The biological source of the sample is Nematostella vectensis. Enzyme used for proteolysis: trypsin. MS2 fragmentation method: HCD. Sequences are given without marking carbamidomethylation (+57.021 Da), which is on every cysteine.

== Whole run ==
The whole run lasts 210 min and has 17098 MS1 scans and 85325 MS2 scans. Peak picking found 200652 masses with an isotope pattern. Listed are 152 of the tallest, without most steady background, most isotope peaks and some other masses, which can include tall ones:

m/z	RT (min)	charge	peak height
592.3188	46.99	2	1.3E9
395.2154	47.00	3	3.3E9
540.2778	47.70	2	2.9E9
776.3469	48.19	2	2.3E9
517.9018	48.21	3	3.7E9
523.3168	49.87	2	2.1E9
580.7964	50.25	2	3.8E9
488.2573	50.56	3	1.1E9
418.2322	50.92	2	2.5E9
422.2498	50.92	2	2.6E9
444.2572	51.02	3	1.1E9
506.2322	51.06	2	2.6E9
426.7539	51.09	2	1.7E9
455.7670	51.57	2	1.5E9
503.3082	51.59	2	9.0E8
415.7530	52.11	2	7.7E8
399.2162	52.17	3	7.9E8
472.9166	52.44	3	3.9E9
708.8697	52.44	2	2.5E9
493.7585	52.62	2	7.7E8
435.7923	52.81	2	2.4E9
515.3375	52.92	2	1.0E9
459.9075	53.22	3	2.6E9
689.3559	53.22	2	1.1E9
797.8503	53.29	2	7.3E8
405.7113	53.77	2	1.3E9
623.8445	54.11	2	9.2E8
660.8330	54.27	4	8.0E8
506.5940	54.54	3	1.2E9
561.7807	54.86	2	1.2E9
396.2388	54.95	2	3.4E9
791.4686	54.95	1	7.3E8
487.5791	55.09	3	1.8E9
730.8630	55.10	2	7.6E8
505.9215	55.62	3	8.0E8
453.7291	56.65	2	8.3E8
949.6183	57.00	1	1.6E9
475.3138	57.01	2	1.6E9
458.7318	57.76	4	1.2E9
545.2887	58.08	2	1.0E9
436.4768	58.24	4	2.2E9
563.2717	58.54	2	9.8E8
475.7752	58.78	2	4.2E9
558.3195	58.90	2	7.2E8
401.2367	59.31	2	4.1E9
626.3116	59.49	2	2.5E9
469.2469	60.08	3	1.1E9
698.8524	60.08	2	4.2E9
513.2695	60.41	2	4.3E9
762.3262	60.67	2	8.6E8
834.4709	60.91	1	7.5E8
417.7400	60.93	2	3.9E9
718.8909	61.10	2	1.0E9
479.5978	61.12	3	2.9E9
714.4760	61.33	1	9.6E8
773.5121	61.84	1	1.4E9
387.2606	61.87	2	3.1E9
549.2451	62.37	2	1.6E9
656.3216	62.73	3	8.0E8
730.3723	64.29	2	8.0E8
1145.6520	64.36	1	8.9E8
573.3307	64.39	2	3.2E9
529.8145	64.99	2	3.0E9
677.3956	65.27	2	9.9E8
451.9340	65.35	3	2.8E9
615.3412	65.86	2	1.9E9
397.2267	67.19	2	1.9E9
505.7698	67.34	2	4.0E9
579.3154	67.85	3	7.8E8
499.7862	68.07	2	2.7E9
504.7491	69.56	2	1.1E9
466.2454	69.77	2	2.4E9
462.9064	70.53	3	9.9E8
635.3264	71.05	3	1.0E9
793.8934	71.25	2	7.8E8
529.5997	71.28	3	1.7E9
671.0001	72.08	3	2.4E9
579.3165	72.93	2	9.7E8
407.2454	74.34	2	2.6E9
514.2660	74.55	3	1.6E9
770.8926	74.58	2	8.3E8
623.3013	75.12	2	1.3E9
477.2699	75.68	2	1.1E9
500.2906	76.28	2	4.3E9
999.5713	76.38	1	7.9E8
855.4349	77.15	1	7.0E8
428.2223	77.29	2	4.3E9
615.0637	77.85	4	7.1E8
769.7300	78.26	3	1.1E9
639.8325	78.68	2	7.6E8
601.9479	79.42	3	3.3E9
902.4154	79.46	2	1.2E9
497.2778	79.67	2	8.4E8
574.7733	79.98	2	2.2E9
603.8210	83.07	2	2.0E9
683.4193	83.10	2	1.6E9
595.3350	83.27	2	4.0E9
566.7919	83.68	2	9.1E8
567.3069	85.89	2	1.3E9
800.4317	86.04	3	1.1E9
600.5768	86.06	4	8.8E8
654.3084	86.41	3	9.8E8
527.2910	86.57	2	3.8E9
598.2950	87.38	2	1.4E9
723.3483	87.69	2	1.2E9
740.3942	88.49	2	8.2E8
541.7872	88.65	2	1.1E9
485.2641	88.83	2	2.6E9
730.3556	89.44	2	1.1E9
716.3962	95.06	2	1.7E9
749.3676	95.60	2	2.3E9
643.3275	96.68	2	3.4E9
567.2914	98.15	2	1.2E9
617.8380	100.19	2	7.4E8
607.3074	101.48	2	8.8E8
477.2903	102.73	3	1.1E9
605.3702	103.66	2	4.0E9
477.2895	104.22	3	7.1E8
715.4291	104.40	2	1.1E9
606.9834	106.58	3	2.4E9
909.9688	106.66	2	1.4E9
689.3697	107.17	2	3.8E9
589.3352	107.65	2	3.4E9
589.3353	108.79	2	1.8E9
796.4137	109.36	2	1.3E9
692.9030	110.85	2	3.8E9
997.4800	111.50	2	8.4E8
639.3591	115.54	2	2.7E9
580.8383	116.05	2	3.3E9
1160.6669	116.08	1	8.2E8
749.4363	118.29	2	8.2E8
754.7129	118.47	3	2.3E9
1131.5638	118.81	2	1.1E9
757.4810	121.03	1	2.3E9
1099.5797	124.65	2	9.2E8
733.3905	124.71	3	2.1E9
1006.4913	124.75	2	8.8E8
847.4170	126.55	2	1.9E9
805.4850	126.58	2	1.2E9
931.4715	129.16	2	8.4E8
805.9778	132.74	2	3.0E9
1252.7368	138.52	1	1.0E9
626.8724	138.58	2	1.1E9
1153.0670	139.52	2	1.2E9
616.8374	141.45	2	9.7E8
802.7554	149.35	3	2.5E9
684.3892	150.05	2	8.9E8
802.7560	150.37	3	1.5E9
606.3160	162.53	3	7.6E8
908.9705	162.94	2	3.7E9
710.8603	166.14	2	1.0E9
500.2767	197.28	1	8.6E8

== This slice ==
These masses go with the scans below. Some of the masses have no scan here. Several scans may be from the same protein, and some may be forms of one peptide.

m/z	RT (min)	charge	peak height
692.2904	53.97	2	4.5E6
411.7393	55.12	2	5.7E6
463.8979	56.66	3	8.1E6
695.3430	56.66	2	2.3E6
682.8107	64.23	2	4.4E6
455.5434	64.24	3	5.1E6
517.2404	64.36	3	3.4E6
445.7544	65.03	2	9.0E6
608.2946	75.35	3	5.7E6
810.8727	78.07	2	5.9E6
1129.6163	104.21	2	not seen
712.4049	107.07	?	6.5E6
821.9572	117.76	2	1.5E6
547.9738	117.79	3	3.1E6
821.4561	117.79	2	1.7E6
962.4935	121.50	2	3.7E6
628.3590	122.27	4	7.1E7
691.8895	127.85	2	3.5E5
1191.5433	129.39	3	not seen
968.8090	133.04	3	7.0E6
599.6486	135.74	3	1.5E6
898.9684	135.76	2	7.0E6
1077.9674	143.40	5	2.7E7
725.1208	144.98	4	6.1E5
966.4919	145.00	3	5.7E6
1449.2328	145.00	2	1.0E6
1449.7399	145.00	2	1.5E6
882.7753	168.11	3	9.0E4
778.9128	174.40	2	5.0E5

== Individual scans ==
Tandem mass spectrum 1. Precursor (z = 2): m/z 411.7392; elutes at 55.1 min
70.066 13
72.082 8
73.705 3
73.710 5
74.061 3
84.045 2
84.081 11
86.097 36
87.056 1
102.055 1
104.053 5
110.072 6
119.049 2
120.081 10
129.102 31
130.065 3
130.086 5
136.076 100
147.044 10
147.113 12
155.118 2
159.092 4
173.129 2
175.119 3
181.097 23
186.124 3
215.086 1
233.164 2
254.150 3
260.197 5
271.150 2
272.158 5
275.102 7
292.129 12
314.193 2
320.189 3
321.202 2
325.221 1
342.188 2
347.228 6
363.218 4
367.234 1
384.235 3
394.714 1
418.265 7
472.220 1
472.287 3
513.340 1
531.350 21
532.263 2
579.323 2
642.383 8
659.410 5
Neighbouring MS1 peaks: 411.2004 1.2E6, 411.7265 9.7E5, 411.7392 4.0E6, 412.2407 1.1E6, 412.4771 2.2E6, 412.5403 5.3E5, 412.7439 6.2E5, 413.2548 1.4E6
Fragment matches: imm. Q-NH3 84.045, imm. K-NH3 84.081, imm. L/I 86.097, y1-H2O 129.102, y1-NH3 130.086, imm. Y 136.076, y1 147.113, int. LAS-H2O 254.150, y2 260.197, int. LAS 272.158, b2-NH3 275.102, b2 292.129, y6-H2O++ 321.202, y3 347.228, y4 418.265, y5-H2O 513.340, y5 531.350, y6-NH3 642.383, y6 659.410
Best hit: YQLASIK
Assignment confidence: firm, 99%
Source protein: C2 domain-containing protein (NEMVEDRAFT_v1g98802, A7RZG6)

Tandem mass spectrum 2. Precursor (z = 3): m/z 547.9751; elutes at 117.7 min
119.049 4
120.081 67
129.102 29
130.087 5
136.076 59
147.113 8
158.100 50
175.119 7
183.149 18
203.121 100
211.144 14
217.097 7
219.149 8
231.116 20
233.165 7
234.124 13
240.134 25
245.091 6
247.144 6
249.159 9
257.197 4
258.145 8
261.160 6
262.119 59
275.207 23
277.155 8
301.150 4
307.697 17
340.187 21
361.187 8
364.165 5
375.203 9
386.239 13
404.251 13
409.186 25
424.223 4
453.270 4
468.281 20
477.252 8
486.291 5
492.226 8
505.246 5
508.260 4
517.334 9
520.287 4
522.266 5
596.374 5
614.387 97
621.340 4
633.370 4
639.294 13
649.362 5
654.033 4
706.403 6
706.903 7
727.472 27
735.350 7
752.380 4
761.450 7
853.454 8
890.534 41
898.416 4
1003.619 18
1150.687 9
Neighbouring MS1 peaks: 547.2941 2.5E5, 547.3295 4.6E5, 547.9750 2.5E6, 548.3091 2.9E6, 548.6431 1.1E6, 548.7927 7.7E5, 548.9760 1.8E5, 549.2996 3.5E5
Fragment matches: imm. F 120.081, y1-H2O 129.102, y1-NH3 130.087, imm. Y 136.076, y1 147.113, int. LP-CO 183.149, a2 203.121, int. LP 211.144, int. VF-CO 219.149, b2 231.116, int. FL-CO 233.165, int. FN-CO 234.124, int. EK-H2O 240.134, int. VF 247.144, int. LY-CO 249.159, y2-H2O 257.197, int. EK 258.145, int. FL 261.160, int. FN 262.119, y2 275.207, int. LY 277.155, y5++ 307.697, int. PIE 340.187, int. VFN 361.187, int. NFL 375.203, y3-H2O 386.239, y3 404.251, int. FNF 409.186, int. FLY 424.223, int. LPIE 453.270, int. PIEK 468.281, b4 492.226, y4 517.334, y5-H2O 596.374, y5 614.387, b5 639.294, y11++ 706.403, y11++ iso1 706.903, y6 727.472, b6-NH3 735.350, b6 752.380, y7 890.534, b7-NH3 898.416, y8 1003.619, y9 1150.687
Best hit: MVFNFLYLPIEKK
Assignment confidence: firm, 99%
Source protein: C2 domain-containing protein (NEMVEDRAFT_v1g98802, A7RZG6)

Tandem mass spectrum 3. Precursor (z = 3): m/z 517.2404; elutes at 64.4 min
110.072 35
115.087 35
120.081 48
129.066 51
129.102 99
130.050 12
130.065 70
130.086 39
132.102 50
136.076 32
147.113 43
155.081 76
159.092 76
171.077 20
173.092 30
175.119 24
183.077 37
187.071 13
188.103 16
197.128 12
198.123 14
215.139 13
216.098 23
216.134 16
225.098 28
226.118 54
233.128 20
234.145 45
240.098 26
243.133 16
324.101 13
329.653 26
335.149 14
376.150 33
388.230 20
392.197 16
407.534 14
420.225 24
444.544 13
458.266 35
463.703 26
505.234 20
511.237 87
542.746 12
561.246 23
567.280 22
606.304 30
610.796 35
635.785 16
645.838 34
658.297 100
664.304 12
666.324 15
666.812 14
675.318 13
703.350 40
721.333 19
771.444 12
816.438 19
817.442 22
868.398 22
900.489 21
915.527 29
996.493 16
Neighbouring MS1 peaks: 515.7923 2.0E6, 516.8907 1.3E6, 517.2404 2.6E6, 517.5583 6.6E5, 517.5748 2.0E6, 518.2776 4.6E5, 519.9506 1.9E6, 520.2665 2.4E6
Fragment matches: imm. H 110.072, imm. F 120.081, y1-H2O 129.102, y1-NH3 130.086, y1 147.113, imm. W 159.092, a2 173.092, b2-H2O 183.077, y2-H2O 216.134, y2 234.145, y9+++ 407.534, y3 420.225, b8-H2O++ 463.703, parent-H2O+++ 511.237, y8++ 567.280, y4 606.304, y9++ 610.796, b6-H2O 664.304, y10++ 675.318, y5 721.333, y6 868.398, y7 996.493
Best hit: EAESHKFDWWSK
Assignment confidence: firm, 99%
Source protein: C2 domain-containing protein (NEMVEDRAFT_v1g98802, A7RZG6)

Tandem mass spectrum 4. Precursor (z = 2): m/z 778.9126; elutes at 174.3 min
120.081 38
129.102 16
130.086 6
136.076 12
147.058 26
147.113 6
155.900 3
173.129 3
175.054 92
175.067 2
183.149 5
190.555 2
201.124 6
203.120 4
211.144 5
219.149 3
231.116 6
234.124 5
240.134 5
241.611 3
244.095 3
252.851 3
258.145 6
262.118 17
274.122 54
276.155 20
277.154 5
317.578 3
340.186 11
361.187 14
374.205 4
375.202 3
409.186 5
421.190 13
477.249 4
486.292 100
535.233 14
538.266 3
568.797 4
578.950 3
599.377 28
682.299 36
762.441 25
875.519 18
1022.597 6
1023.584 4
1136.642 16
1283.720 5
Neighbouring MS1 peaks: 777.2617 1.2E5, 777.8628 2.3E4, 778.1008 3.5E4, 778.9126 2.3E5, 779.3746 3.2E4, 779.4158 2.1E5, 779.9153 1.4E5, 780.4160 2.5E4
Fragment matches: imm. F 120.081, y1-H2O 129.102, y1-NH3 130.086, imm. Y 136.076, a1 147.058, y1 147.113, b1 175.054, int. LP-CO 183.149, int. LP 211.144, int. FN-CO 234.124, y2-H2O 258.145, int. FN 262.118, b2 274.122, y2 276.155, int. LY 277.154, int. PIE 340.186, int. VFN 361.187, int. YLP 374.205, int. NFL 375.202, int. FNF 409.186, b3 421.190, y4 486.292, b4 535.233, int. NFLY 538.266, y5 599.377, b5 682.299, y6 762.441, y7 875.519, y8 1022.597, y9 1136.642
Best hit: [Carbamyl]-MVFNFLYLPIEK
Assignment confidence: good, 90%
Source protein: C2 domain-containing protein (NEMVEDRAFT_v1g98802, A7RZG6)

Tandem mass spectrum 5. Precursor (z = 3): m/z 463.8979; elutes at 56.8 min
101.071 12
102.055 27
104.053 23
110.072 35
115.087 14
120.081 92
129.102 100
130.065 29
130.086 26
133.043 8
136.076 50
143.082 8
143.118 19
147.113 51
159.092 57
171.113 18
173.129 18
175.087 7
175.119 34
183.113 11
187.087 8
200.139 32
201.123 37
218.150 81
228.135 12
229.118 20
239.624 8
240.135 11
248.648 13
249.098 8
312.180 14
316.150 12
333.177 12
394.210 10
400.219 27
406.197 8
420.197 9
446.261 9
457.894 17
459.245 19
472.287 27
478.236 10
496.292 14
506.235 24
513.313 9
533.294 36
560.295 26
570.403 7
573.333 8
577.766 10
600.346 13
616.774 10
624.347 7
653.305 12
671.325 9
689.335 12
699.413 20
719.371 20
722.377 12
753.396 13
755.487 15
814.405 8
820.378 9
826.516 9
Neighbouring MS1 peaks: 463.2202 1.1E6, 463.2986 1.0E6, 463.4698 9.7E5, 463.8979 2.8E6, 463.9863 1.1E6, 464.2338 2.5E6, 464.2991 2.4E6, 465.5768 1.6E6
Fragment matches: a1 102.055, imm. H 110.072, imm. F 120.081, y1-H2O 129.102, y1-NH3 130.086, y1 147.113, imm. W 159.092, y2-H2O 200.139, y2-NH3 201.123, y2 218.150, int. LD 229.118, b2-H2O 240.135, y3-NH3 316.150, y3 333.177, b6-H2O++ 420.197, y4 446.261, parent-H2O+++ 457.894, b4-H2O 506.235, y5 533.294, b9-H2O++ 577.766, b5-H2O 653.305, y6 719.371
Best hit: EKEHFWSLDAK
Assignment confidence: firm, 99%
Source protein: C2 domain-containing protein (NEMVEDRAFT_v1g98802, A7RZG6)
Likely co-fragmented peptide: KRLDYQVEMETFHR, 4+, precursor 463.74. Ions: y1 175.119, y2 312.180, y3 459.245, b4 513.313, y4 560.295, y5 689.335, y6 820.378

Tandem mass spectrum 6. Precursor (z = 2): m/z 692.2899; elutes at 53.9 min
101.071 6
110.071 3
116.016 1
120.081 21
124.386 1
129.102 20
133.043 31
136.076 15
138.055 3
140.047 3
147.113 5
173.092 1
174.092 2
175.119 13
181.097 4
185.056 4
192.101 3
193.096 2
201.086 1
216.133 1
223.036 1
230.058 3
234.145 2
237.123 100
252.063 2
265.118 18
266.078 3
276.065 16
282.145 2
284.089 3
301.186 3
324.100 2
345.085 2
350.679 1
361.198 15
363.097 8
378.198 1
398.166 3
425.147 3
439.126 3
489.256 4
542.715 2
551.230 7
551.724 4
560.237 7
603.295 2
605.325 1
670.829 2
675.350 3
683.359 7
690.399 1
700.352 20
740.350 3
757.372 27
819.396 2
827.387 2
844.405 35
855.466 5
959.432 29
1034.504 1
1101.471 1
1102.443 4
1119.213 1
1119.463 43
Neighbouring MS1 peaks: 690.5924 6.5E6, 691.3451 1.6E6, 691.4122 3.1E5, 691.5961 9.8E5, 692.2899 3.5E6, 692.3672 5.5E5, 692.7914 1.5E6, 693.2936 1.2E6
Fragment matches: imm. Q 101.071, imm. C(cam) 133.043, imm. Y 136.076, y1 175.119, a2 237.123, b2 265.118, int. CD 276.065, int. YC 324.100, int. CDS-H2O 345.085, y5++ 350.679, y2 361.198, int. CDS 363.097, b3 425.147, int. YCD 439.126, y3 489.256, y9-H2O++ 551.230, y9-NH3++ 551.724, y9++ 560.237, y4 603.295, y5 700.352, y6-NH3 740.350, y6 757.372, y7 844.405, y8 959.432, y9-NH3 1102.443, y9 1119.463
Best hit: TYCDSGPNQWR
Assignment confidence: firm, 99%
Source protein: C2 domain-containing protein (NEMVEDRAFT_v1g98802, A7RZG6)

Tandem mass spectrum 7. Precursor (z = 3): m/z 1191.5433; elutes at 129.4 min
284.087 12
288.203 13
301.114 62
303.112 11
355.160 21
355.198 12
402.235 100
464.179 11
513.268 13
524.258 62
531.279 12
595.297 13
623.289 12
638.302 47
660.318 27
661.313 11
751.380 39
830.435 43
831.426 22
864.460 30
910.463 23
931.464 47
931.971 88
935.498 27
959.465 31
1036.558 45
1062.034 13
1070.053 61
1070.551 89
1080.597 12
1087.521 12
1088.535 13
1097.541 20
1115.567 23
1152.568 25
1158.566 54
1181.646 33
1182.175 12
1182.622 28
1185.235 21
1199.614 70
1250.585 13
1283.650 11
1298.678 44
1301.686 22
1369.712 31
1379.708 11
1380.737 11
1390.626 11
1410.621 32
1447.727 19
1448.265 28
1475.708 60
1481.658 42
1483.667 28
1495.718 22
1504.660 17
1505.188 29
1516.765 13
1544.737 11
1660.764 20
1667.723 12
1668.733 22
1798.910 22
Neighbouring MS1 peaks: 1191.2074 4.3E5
Fragment matches: b3-NH3 284.087, b3 301.114, y4 402.235, b4 464.179, y5-H2O 513.268, y5 531.279, y6 660.318, y8 830.435, y9 959.465, y10 1087.521, y11 1250.585, y12 1410.621, y13 1481.658, y26-H2O++ 1544.737, y14 1667.723, y14 iso1 1668.733
Best hit: NGEYVDLFQQHSIQGWWACYQEGIEEPTGK as its M+3 isotope
Assignment confidence: speculative, 30%
Also possible: NGEYVDLFQQHSIQ[Deamidated]GWWACYQEGIEEPTGK as its M+2 isotope (speculative, 25%); NGEYVDLFQ[Deamidated]QHSIQGWWACYQEGIEEPTGK as its M+2 isotope (speculative, 15%); NGEYVDLFQQ[Deamidated]HSIQGWWACYQEGIEEPTGK as its M+2 isotope (speculative, 15%)
Source protein: C2 domain-containing protein (NEMVEDRAFT_v1g98802, A7RZG6)

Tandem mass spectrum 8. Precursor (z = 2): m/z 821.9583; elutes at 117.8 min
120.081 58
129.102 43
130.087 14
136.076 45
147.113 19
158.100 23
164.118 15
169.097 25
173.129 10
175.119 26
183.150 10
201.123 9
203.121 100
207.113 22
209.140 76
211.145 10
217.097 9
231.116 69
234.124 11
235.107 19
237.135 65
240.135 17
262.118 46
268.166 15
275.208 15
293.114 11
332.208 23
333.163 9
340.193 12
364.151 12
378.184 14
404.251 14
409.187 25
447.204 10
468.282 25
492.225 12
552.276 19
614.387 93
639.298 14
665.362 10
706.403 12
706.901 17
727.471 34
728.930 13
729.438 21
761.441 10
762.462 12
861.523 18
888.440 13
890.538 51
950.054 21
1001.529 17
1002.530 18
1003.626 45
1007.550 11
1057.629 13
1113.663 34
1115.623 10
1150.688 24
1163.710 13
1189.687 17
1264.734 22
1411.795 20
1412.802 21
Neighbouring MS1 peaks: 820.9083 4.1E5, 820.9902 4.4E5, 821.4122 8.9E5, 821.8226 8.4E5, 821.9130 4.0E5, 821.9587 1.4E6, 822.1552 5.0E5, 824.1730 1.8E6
Fragment matches: imm. F 120.081, y1-H2O 129.102, y1-NH3 130.087, imm. Y 136.076, y1 147.113, int. LP-CO 183.150, a2 203.121, int. LP 211.145, b2 231.116, int. FN-CO 234.124, int. FN 262.118, y2 275.208, b3 378.184, y3 404.251, int. FNF 409.187, int. PIEK 468.282, b4 492.225, y5 614.387, b5 639.298, y11++ 706.403, y11++ iso1 706.901, y6 727.471, y7 890.538, y8 1003.626, y9 1150.688, y10 1264.734, y11 1411.795, y11 iso1 1412.802
Best hit: MVFNFLYLPIEKK as its M+1 isotope
Assignment confidence: firm, 99%
Source protein: C2 domain-containing protein (NEMVEDRAFT_v1g98802, A7RZG6)

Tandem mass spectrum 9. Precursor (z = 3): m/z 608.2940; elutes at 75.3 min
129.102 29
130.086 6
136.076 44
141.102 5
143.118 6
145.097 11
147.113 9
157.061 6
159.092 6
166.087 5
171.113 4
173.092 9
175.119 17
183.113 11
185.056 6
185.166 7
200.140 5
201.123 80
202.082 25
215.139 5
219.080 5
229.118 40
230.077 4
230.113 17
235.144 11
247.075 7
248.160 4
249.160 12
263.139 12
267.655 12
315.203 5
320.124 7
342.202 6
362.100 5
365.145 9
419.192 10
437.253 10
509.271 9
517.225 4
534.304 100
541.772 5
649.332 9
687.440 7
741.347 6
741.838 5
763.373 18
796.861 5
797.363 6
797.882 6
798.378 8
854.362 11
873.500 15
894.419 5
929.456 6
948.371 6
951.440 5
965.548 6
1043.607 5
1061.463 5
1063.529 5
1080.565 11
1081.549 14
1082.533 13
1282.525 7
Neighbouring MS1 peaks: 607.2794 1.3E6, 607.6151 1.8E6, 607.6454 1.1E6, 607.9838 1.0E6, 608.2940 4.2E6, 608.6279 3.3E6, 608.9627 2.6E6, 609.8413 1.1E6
Fragment matches: imm. Y 136.076, y1 175.119, int. AK 200.140, a2 201.123, int. ND-CO 202.082, b2 229.118, int. ND 230.077, int. YV-CO 235.144, int. YV 263.139, y4++ 267.655, b3 342.202, y3 437.253, y4 534.304, y5 649.332, y13++ 741.347, y6 763.373, y14++ 797.882, y14++ iso1 798.378, y7 894.419, b9 929.456, y8 951.440, y11 1282.525
Best hit: DLLAKDESGMNDPYVR
Assignment confidence: firm, 99%
Source protein: C2 domain-containing protein (NEMVEDRAFT_v1g98802, A7RZG6)

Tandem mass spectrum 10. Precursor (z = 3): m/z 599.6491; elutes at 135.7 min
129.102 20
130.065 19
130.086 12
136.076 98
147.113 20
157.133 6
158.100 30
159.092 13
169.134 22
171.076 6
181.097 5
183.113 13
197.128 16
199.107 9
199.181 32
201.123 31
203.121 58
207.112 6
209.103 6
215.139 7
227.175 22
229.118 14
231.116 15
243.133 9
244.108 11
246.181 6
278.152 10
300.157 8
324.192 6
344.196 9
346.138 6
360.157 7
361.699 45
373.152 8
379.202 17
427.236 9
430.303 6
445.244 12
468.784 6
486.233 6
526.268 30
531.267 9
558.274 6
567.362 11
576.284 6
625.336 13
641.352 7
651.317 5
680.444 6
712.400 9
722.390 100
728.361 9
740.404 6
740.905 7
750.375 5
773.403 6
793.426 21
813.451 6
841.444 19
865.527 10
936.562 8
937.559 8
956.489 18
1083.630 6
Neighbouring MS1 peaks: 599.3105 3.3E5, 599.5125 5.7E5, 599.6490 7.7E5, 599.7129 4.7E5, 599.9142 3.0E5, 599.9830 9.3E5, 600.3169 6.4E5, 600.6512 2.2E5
Fragment matches: y1-H2O 129.102, y1-NH3 130.086, imm. Y 136.076, y1 147.113, imm. W 159.092, int. PV-CO 169.134, y3-H2O++ 181.097, int. PV 197.128, a2 199.181, int. LE-CO 215.139, b2 227.175, int. LE 243.133, int. GW 244.108, y2 278.152, int. LEG 300.157, int. PVF 344.196, y6++ 361.699, int. EGW 373.152, y3 379.202, int. PVFT 445.244, int. LEGW 486.233, y4 526.268, int. PVFTM 576.284, y5 625.336, b6 712.400, y6 722.390, y7 793.426, a7 813.451, b7 841.444, y8 956.489
Best hit: LLLEGWEYAPVFTMK
Assignment confidence: firm, 99%
Source protein: C2 domain-containing protein (NEMVEDRAFT_v1g98802, A7RZG6)

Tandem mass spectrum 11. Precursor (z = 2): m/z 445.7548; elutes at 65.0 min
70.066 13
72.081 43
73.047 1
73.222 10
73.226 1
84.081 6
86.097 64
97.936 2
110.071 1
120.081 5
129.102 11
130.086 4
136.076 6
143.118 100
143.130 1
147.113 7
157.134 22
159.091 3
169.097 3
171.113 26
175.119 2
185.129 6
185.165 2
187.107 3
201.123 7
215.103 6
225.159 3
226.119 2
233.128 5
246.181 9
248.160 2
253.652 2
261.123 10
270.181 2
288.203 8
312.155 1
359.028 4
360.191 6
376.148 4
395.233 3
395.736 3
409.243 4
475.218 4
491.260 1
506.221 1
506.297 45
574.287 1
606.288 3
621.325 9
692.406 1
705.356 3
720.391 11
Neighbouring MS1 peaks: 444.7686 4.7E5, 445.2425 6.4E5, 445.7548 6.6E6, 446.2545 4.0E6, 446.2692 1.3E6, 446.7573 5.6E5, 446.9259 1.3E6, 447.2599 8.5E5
Fragment matches: imm. P 70.066, imm. V 72.081, imm. K-NH3 84.081, imm. L/I 86.097, y1-H2O 129.102, y1-NH3 130.086, imm. Y 136.076, a2 143.118, y1 147.113, b2 171.113, int. VD-CO 187.107, int. VD 215.103, int. PY-CO 233.128, y2 246.181, y4++ 253.652, int. PY 261.123, b3 270.181, int. VDP 312.155, int. PYV 360.191, int. DPY 376.148, y3 409.243, int. VDPY 475.218, y4 506.297, y5 621.325, y6 720.391
Best hit: GLVDPYVK
Assignment confidence: firm, 99%
Source protein: C2 domain-containing protein (NEMVEDRAFT_v1g98802, A7RZG6)

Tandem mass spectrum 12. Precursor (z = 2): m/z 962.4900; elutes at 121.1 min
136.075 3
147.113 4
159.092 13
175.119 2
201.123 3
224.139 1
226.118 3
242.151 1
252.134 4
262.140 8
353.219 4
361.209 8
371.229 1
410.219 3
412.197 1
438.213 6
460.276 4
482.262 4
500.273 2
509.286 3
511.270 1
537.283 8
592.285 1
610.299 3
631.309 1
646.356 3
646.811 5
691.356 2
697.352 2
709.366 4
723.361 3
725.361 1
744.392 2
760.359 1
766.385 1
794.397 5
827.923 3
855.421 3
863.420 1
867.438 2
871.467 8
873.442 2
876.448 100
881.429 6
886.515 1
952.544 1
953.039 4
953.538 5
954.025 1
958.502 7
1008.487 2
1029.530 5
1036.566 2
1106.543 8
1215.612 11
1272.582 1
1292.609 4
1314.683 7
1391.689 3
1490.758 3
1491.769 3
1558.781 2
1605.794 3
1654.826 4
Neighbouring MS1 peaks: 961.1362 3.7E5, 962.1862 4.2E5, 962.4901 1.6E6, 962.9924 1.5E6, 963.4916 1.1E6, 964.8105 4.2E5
Fragment matches: y1 147.113, imm. W 159.092, int. PQ 226.118, a3 242.151, b3-H2O 252.134, y2 262.140, y3 361.209, int. PQW 412.197, int. PPGW 438.213, y4 460.276, int. PQWV 511.270, int. PPGWV 537.283, b6-H2O 592.285, b6 610.299, y5 646.356, b7-H2O 691.356, b7 709.366, int. PPGWVW 723.361, int. PQWVVD 725.361, y14++ 827.923, y15-H2O++ 867.438, y7 871.467, y15++ 876.448, y8 958.502, y9 1029.530, y10 1215.612, y11 1314.683, y14 1654.826
Best hit: ATPPGWVWASPQWVVDK
Assignment confidence: firm, 99%
Source protein: C2 domain-containing protein (NEMVEDRAFT_v1g98802, A7RZG6)

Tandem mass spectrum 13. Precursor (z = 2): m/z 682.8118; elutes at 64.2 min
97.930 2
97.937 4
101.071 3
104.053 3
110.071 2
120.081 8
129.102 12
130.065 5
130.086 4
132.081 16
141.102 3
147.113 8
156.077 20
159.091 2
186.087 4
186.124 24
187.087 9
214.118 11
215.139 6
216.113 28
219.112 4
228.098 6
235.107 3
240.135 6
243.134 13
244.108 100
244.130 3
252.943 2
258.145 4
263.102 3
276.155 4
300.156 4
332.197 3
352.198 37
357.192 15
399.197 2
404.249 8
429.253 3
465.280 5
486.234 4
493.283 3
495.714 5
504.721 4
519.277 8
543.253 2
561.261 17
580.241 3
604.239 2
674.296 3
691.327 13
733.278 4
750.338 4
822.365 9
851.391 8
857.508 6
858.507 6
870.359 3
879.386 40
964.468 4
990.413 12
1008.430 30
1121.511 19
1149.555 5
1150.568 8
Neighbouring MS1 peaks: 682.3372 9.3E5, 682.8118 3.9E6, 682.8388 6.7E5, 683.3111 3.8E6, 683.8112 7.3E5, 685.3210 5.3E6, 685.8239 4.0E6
Fragment matches: imm. M 104.053, y1-H2O 129.102, y1-NH3 130.086, y1 147.113, imm. W 159.091, int. LE-CO 215.139, a2 216.113, int. LE 243.134, b2 244.108, int. DK 244.130, y2-H2O 258.145, y2 276.155, int. LEG 300.156, b3 357.192, y3 404.249, b4 486.234, y9-H2O++ 495.714, y9++ 504.721, y4 519.277, b5 543.253, y10++ 561.261, b6 674.296, y6 691.327, y7 822.365, y8 879.386, y9-H2O 990.413, y9 1008.430, y10 1121.511
Best hit: GWLEGMGDDKEK
Assignment confidence: firm, 99%
Source protein: C2 domain-containing protein (NEMVEDRAFT_v1g98802, A7RZG6)
Likely co-fragmented peptide: NVGQITGLTGCDK, 2+, precursor 681.84. Ions: b2 214.118, b4 399.197, y5 580.241, y8 851.391, y11 1149.555

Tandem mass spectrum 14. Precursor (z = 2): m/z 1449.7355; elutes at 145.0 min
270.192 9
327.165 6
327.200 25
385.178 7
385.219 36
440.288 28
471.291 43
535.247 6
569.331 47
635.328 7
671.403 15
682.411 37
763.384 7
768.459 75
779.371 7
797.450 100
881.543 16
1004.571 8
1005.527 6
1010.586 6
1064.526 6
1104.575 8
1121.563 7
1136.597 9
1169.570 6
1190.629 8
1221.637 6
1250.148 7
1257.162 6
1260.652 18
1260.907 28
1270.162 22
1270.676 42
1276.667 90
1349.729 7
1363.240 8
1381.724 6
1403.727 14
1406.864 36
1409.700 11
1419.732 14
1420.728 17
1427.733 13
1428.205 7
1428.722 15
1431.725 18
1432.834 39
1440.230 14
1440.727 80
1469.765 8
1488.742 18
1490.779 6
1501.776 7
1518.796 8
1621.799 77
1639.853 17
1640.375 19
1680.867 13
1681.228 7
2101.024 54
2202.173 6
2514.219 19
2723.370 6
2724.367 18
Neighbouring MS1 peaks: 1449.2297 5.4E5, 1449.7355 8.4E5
Fragment matches: b2 270.192, b3 385.219, y5 535.247, y7 779.371, b7 797.450, b9-NH3 1005.527, y9 1064.526, b10 1136.597, y11 1276.667, a12 1381.724, b12 1409.700, parent-H2O++ 1440.230, parent-NH3++ 1440.727, y13 1488.742, b14 1621.799, y18 2101.024, b24 2723.370, b24 iso1 2724.367
Best hit: LRDVAIEPQNCIPDVIVWMISGSER as its M+1 isotope
Assignment confidence: good, 90%
Source protein: C2 domain-containing protein (NEMVEDRAFT_v1g98802, A7RZG6)

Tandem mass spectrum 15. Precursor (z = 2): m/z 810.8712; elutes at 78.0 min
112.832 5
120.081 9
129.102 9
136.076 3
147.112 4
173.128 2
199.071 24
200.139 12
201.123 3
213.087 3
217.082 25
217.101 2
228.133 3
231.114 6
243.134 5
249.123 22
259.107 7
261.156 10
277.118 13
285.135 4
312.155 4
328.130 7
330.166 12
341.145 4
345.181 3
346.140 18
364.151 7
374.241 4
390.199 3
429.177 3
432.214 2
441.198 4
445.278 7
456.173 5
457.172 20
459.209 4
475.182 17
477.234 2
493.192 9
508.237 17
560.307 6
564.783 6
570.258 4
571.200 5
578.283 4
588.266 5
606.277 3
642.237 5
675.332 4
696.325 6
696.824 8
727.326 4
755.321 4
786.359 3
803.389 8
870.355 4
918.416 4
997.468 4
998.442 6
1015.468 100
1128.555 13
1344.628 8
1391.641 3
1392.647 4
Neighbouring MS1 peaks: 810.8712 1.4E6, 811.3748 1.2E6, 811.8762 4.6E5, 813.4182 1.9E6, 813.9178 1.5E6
Fragment matches: imm. F 120.081, y1-H2O 129.102, y1 147.112, int. SE-H2O 199.071, int. LN-CO 200.139, int. PD 213.087, int. SE 217.082, int. LN 228.133, int. EL 243.134, a2 249.123, b2-H2O 259.107, y2 261.156, b2 277.118, int. SEL-H2O 312.155, int. SEL 330.166, int. PDQ 341.145, b3-H2O 346.140, b3 364.151, y3 374.241, y4 445.278, int. PDQD 456.173, b4-H2O 475.182, int. FSEL 477.234, b4 493.192, y9++ 508.237, y5 560.307, y10++ 564.783, int. PDQDD 571.200, a5 578.283, b5-H2O 588.266, b5 606.277, int. PDQDDA 642.237, y6 675.332, y7-NH3 786.359, y7 803.389, y8 918.416, y9-H2O 997.468, y9-NH3 998.442, y9 1015.468, y10 1128.555, y12 1344.628
Best hit: EFSELPDQDDALNK
Assignment confidence: firm, 99%
Source protein: C2 domain-containing protein (NEMVEDRAFT_v1g98802, A7RZG6)

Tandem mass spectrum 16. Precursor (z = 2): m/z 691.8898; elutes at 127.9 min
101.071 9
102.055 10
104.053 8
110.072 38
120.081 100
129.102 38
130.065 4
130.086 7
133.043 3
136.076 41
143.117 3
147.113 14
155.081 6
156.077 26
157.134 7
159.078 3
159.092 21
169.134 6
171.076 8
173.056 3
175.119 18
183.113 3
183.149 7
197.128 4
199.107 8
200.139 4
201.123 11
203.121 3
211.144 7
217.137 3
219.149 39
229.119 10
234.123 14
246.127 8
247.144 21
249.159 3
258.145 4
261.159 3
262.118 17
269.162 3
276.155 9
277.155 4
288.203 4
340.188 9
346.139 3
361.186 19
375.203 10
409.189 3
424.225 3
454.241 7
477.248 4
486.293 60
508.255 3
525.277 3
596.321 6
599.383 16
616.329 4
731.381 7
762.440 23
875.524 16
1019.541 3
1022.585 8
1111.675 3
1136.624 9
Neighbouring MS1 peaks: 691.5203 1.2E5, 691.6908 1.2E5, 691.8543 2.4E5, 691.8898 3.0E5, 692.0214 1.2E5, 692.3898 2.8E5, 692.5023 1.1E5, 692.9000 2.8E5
Relative to scan 4, the neutral mass is about 174.05 Da lighter. The peaks in common include scan 4's y1, y2, y4, y5, y6, y7 and y8. Shifted by that mass: that scan's b3 to 247.144 (b2 here), b4 to 361.186 (b3 here), b5 to 508.255 (b4 here).
Fragment matches: imm. E 102.055, imm. F 120.081, y1-H2O 129.102, y1-NH3 130.086, imm. Y 136.076, y1 147.113, int. LP-CO 183.149, int. LP 211.144, a2 219.149, int. FN-CO 234.123, b2 247.144, int. LY-CO 249.159, y2-H2O 258.145, int. FL 261.159, int. FN 262.118, y2 276.155, int. LY 277.155, int. PIE 340.188, b3 361.186, int. NFL 375.203, int. FNF 409.189, int. FLY 424.225, y4 486.293, b4 508.255, y5 599.383, y6 762.440, y7 875.524, y8 1022.585
Best hit: VFNFLYLPIEK
Assignment confidence: firm, 99%
Source protein: C2 domain-containing protein (NEMVEDRAFT_v1g98802, A7RZG6)

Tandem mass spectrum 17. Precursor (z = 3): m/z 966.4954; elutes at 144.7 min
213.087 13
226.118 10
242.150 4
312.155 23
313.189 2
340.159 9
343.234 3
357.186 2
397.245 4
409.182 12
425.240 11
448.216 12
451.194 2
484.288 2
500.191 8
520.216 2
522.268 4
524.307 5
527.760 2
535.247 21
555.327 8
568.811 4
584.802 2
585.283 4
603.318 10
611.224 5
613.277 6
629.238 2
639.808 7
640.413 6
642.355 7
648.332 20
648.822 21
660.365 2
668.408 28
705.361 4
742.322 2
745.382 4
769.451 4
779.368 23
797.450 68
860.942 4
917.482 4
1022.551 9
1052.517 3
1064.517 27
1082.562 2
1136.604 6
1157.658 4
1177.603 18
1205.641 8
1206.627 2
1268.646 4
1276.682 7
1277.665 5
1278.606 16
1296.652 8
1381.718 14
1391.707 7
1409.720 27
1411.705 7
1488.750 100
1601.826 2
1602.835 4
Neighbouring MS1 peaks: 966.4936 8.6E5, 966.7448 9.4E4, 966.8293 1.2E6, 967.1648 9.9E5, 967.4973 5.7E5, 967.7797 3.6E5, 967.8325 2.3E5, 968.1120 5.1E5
Fragment matches: int. PD 213.087, int. PQ 226.118, int. PDV 312.155, int. PQN 340.159, int. IPDV 425.240, y4 448.216, b4 484.288, int. PQNC 500.191, int. PDVIV 524.307, y5 535.247, b5 555.327, b10++ 568.811, int. PQNCI 613.277, b11-H2O++ 639.808, a6 640.413, y6 648.332, b11++ 648.822, b6 668.408, b12++ 705.361, b13-NH3++ 745.382, y7 779.368, b7 797.450, b15++ 860.942, b16++ 917.482, b9 1022.551, y9 1064.517, b10 1136.604, y10 1177.603, a11 1268.646, y11 1276.682, b11 1296.652, a12 1381.718, y12 1391.707, b12 1409.720, y13 1488.750, y14 1601.826
Best hit: LRDVAIEPQNCIPDVIVWMISGSER
Assignment confidence: firm, 99%
Source protein: C2 domain-containing protein (NEMVEDRAFT_v1g98802, A7RZG6)

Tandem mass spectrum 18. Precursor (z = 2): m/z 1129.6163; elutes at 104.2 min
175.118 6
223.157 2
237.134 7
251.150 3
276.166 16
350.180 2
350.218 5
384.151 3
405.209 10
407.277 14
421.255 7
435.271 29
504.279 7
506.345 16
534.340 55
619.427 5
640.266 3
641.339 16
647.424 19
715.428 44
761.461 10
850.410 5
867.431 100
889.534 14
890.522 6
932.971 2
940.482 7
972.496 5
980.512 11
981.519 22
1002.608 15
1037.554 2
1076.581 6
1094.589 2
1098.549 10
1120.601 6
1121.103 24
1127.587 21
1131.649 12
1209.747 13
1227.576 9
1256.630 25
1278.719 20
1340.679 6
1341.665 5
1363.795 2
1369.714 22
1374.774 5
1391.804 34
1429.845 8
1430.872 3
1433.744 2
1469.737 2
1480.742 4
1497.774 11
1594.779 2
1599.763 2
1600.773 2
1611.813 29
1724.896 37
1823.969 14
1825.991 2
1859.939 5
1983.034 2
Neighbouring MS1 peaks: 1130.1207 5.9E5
Fragment matches: y1 175.118, int. LH-CO 223.157, int. HV 237.134, int. LH 251.150, y2 276.166, int. LHV 350.218, y3 405.209, a4 407.277, int. ALHV 421.255, b4 435.271, y4 504.279, a5 506.345, b5 534.340, a6 619.427, y5 641.339, b6 647.424, b7 761.461, y7-NH3 850.410, y7 867.431, b8 889.534, y16-NH3++ 972.496, y8 980.512, b9 1002.608, y17++ 1037.554, parent-H2O++ 1120.601, parent-NH3++ 1121.103, y9 1127.587, b10 1131.649, y10 1256.630, b11 1278.719, y11 1369.714, b12-NH3 1374.774, b12 1391.804, y12-NH3 1480.742, y12 1497.774, y13-NH3 1594.779, y13 1611.813, y14 1724.896, y15 1823.969
Best hit: LALHVLNQLEFIPEHVETR
Assignment confidence: firm, 99%
Source protein: C2 domain-containing protein (NEMVEDRAFT_v1g98802, A7RZG6)

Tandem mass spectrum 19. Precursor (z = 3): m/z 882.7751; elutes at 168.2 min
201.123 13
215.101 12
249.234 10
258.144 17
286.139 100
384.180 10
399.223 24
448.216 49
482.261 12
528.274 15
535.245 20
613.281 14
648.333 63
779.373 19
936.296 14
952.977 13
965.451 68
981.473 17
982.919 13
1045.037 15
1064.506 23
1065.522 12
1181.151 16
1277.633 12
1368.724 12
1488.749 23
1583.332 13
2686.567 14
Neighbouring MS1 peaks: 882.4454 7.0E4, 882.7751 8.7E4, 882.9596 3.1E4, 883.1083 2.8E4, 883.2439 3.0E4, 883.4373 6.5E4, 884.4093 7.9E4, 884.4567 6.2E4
Fragment matches: int. IS 201.123, b2 215.101, a3 258.144, b3 286.139, b4 399.223, y4 448.216, b5 528.274, y5 535.245, y6 648.333, y7 779.373, y8 965.451, y9 1064.506, y13 1488.749
Best hit: DVAIEP[Oxidation]QNCIPDVIVWMISGSER as its M+2 isotope
Assignment confidence: good, 85%
Source protein: C2 domain-containing protein (NEMVEDRAFT_v1g98802, A7RZG6)

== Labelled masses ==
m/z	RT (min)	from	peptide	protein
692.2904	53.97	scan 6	TYCDSGPNQWR	C2 domain-containing protein (A7RZG6)
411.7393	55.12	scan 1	YQLASIK	C2 domain-containing protein (A7RZG6)
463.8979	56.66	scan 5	EKEHFWSLDAK	C2 domain-containing protein (A7RZG6)
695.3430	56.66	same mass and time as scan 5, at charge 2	EKEHFWSLDAK	C2 domain-containing protein (A7RZG6)
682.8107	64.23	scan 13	GWLEGMGDDKEK	C2 domain-containing protein (A7RZG6)
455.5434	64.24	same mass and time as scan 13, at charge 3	GWLEGMGDDKEK	C2 domain-containing protein (A7RZG6)
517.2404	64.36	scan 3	EAESHKFDWWSK	C2 domain-containing protein (A7RZG6)
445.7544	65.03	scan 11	GLVDPYVK	C2 domain-containing protein (A7RZG6)
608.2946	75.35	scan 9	DLLAKDESGMNDPYVR	C2 domain-containing protein (A7RZG6)
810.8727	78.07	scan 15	EFSELPDQDDALNK	C2 domain-containing protein (A7RZG6)
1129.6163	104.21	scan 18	LALHVLNQLEFIPEHVETR	C2 domain-containing protein (A7RZG6)
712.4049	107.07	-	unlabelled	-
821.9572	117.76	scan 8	MVFNFLYLPIEKK as its M+1 isotope	C2 domain-containing protein (A7RZG6)
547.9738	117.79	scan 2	MVFNFLYLPIEKK	C2 domain-containing protein (A7RZG6)
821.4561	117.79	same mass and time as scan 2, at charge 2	MVFNFLYLPIEKK	C2 domain-containing protein (A7RZG6)
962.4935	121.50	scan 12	ATPPGWVWASPQWVVDK	C2 domain-containing protein (A7RZG6)
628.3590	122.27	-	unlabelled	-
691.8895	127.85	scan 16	VFNFLYLPIEK	C2 domain-containing protein (A7RZG6)
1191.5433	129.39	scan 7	NGEYVDLFQQHSIQGWWACYQEGIEEPTGK as its M+3 isotope (uncertain)	C2 domain-containing protein (A7RZG6)
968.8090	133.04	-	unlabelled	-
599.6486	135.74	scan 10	LLLEGWEYAPVFTMK	C2 domain-containing protein (A7RZG6)
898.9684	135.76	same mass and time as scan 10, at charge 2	LLLEGWEYAPVFTMK	C2 domain-containing protein (A7RZG6)
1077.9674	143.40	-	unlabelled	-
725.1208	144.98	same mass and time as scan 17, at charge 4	LRDVAIEPQNCIPDVIVWMISGSER	C2 domain-containing protein (A7RZG6)
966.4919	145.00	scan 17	LRDVAIEPQNCIPDVIVWMISGSER	C2 domain-containing protein (A7RZG6)
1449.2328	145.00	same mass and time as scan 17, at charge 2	LRDVAIEPQNCIPDVIVWMISGSER	C2 domain-containing protein (A7RZG6)
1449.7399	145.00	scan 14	LRDVAIEPQNCIPDVIVWMISGSER as its M+1 isotope	C2 domain-containing protein (A7RZG6)
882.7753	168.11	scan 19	DVAIEP[Oxidation]QNCIPDVIVWMISGSER as its M+2 isotope	C2 domain-containing protein (A7RZG6)
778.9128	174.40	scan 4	[Carbamyl]-MVFNFLYLPIEK	C2 domain-containing protein (A7RZG6)

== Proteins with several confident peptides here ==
- Scans 1, 2, 3, 4, 5, 6, 7, 8, 9, 10, 11, 12, 13, 14, 15, 16, 17, 18 and 19: 17 peptides of C2 domain-containing protein (NEMVEDRAFT_v1g98802, A7RZG6). These scans cover residues 202-209, 311-324, 567-591, 779-795, 850-864, 943-958, 1134-1140, 1245-1256, 1465-1475, 1538-1556, 1630-1641, 1659-1671, 1676-1686 and 1739-1768 of its 1854 residues.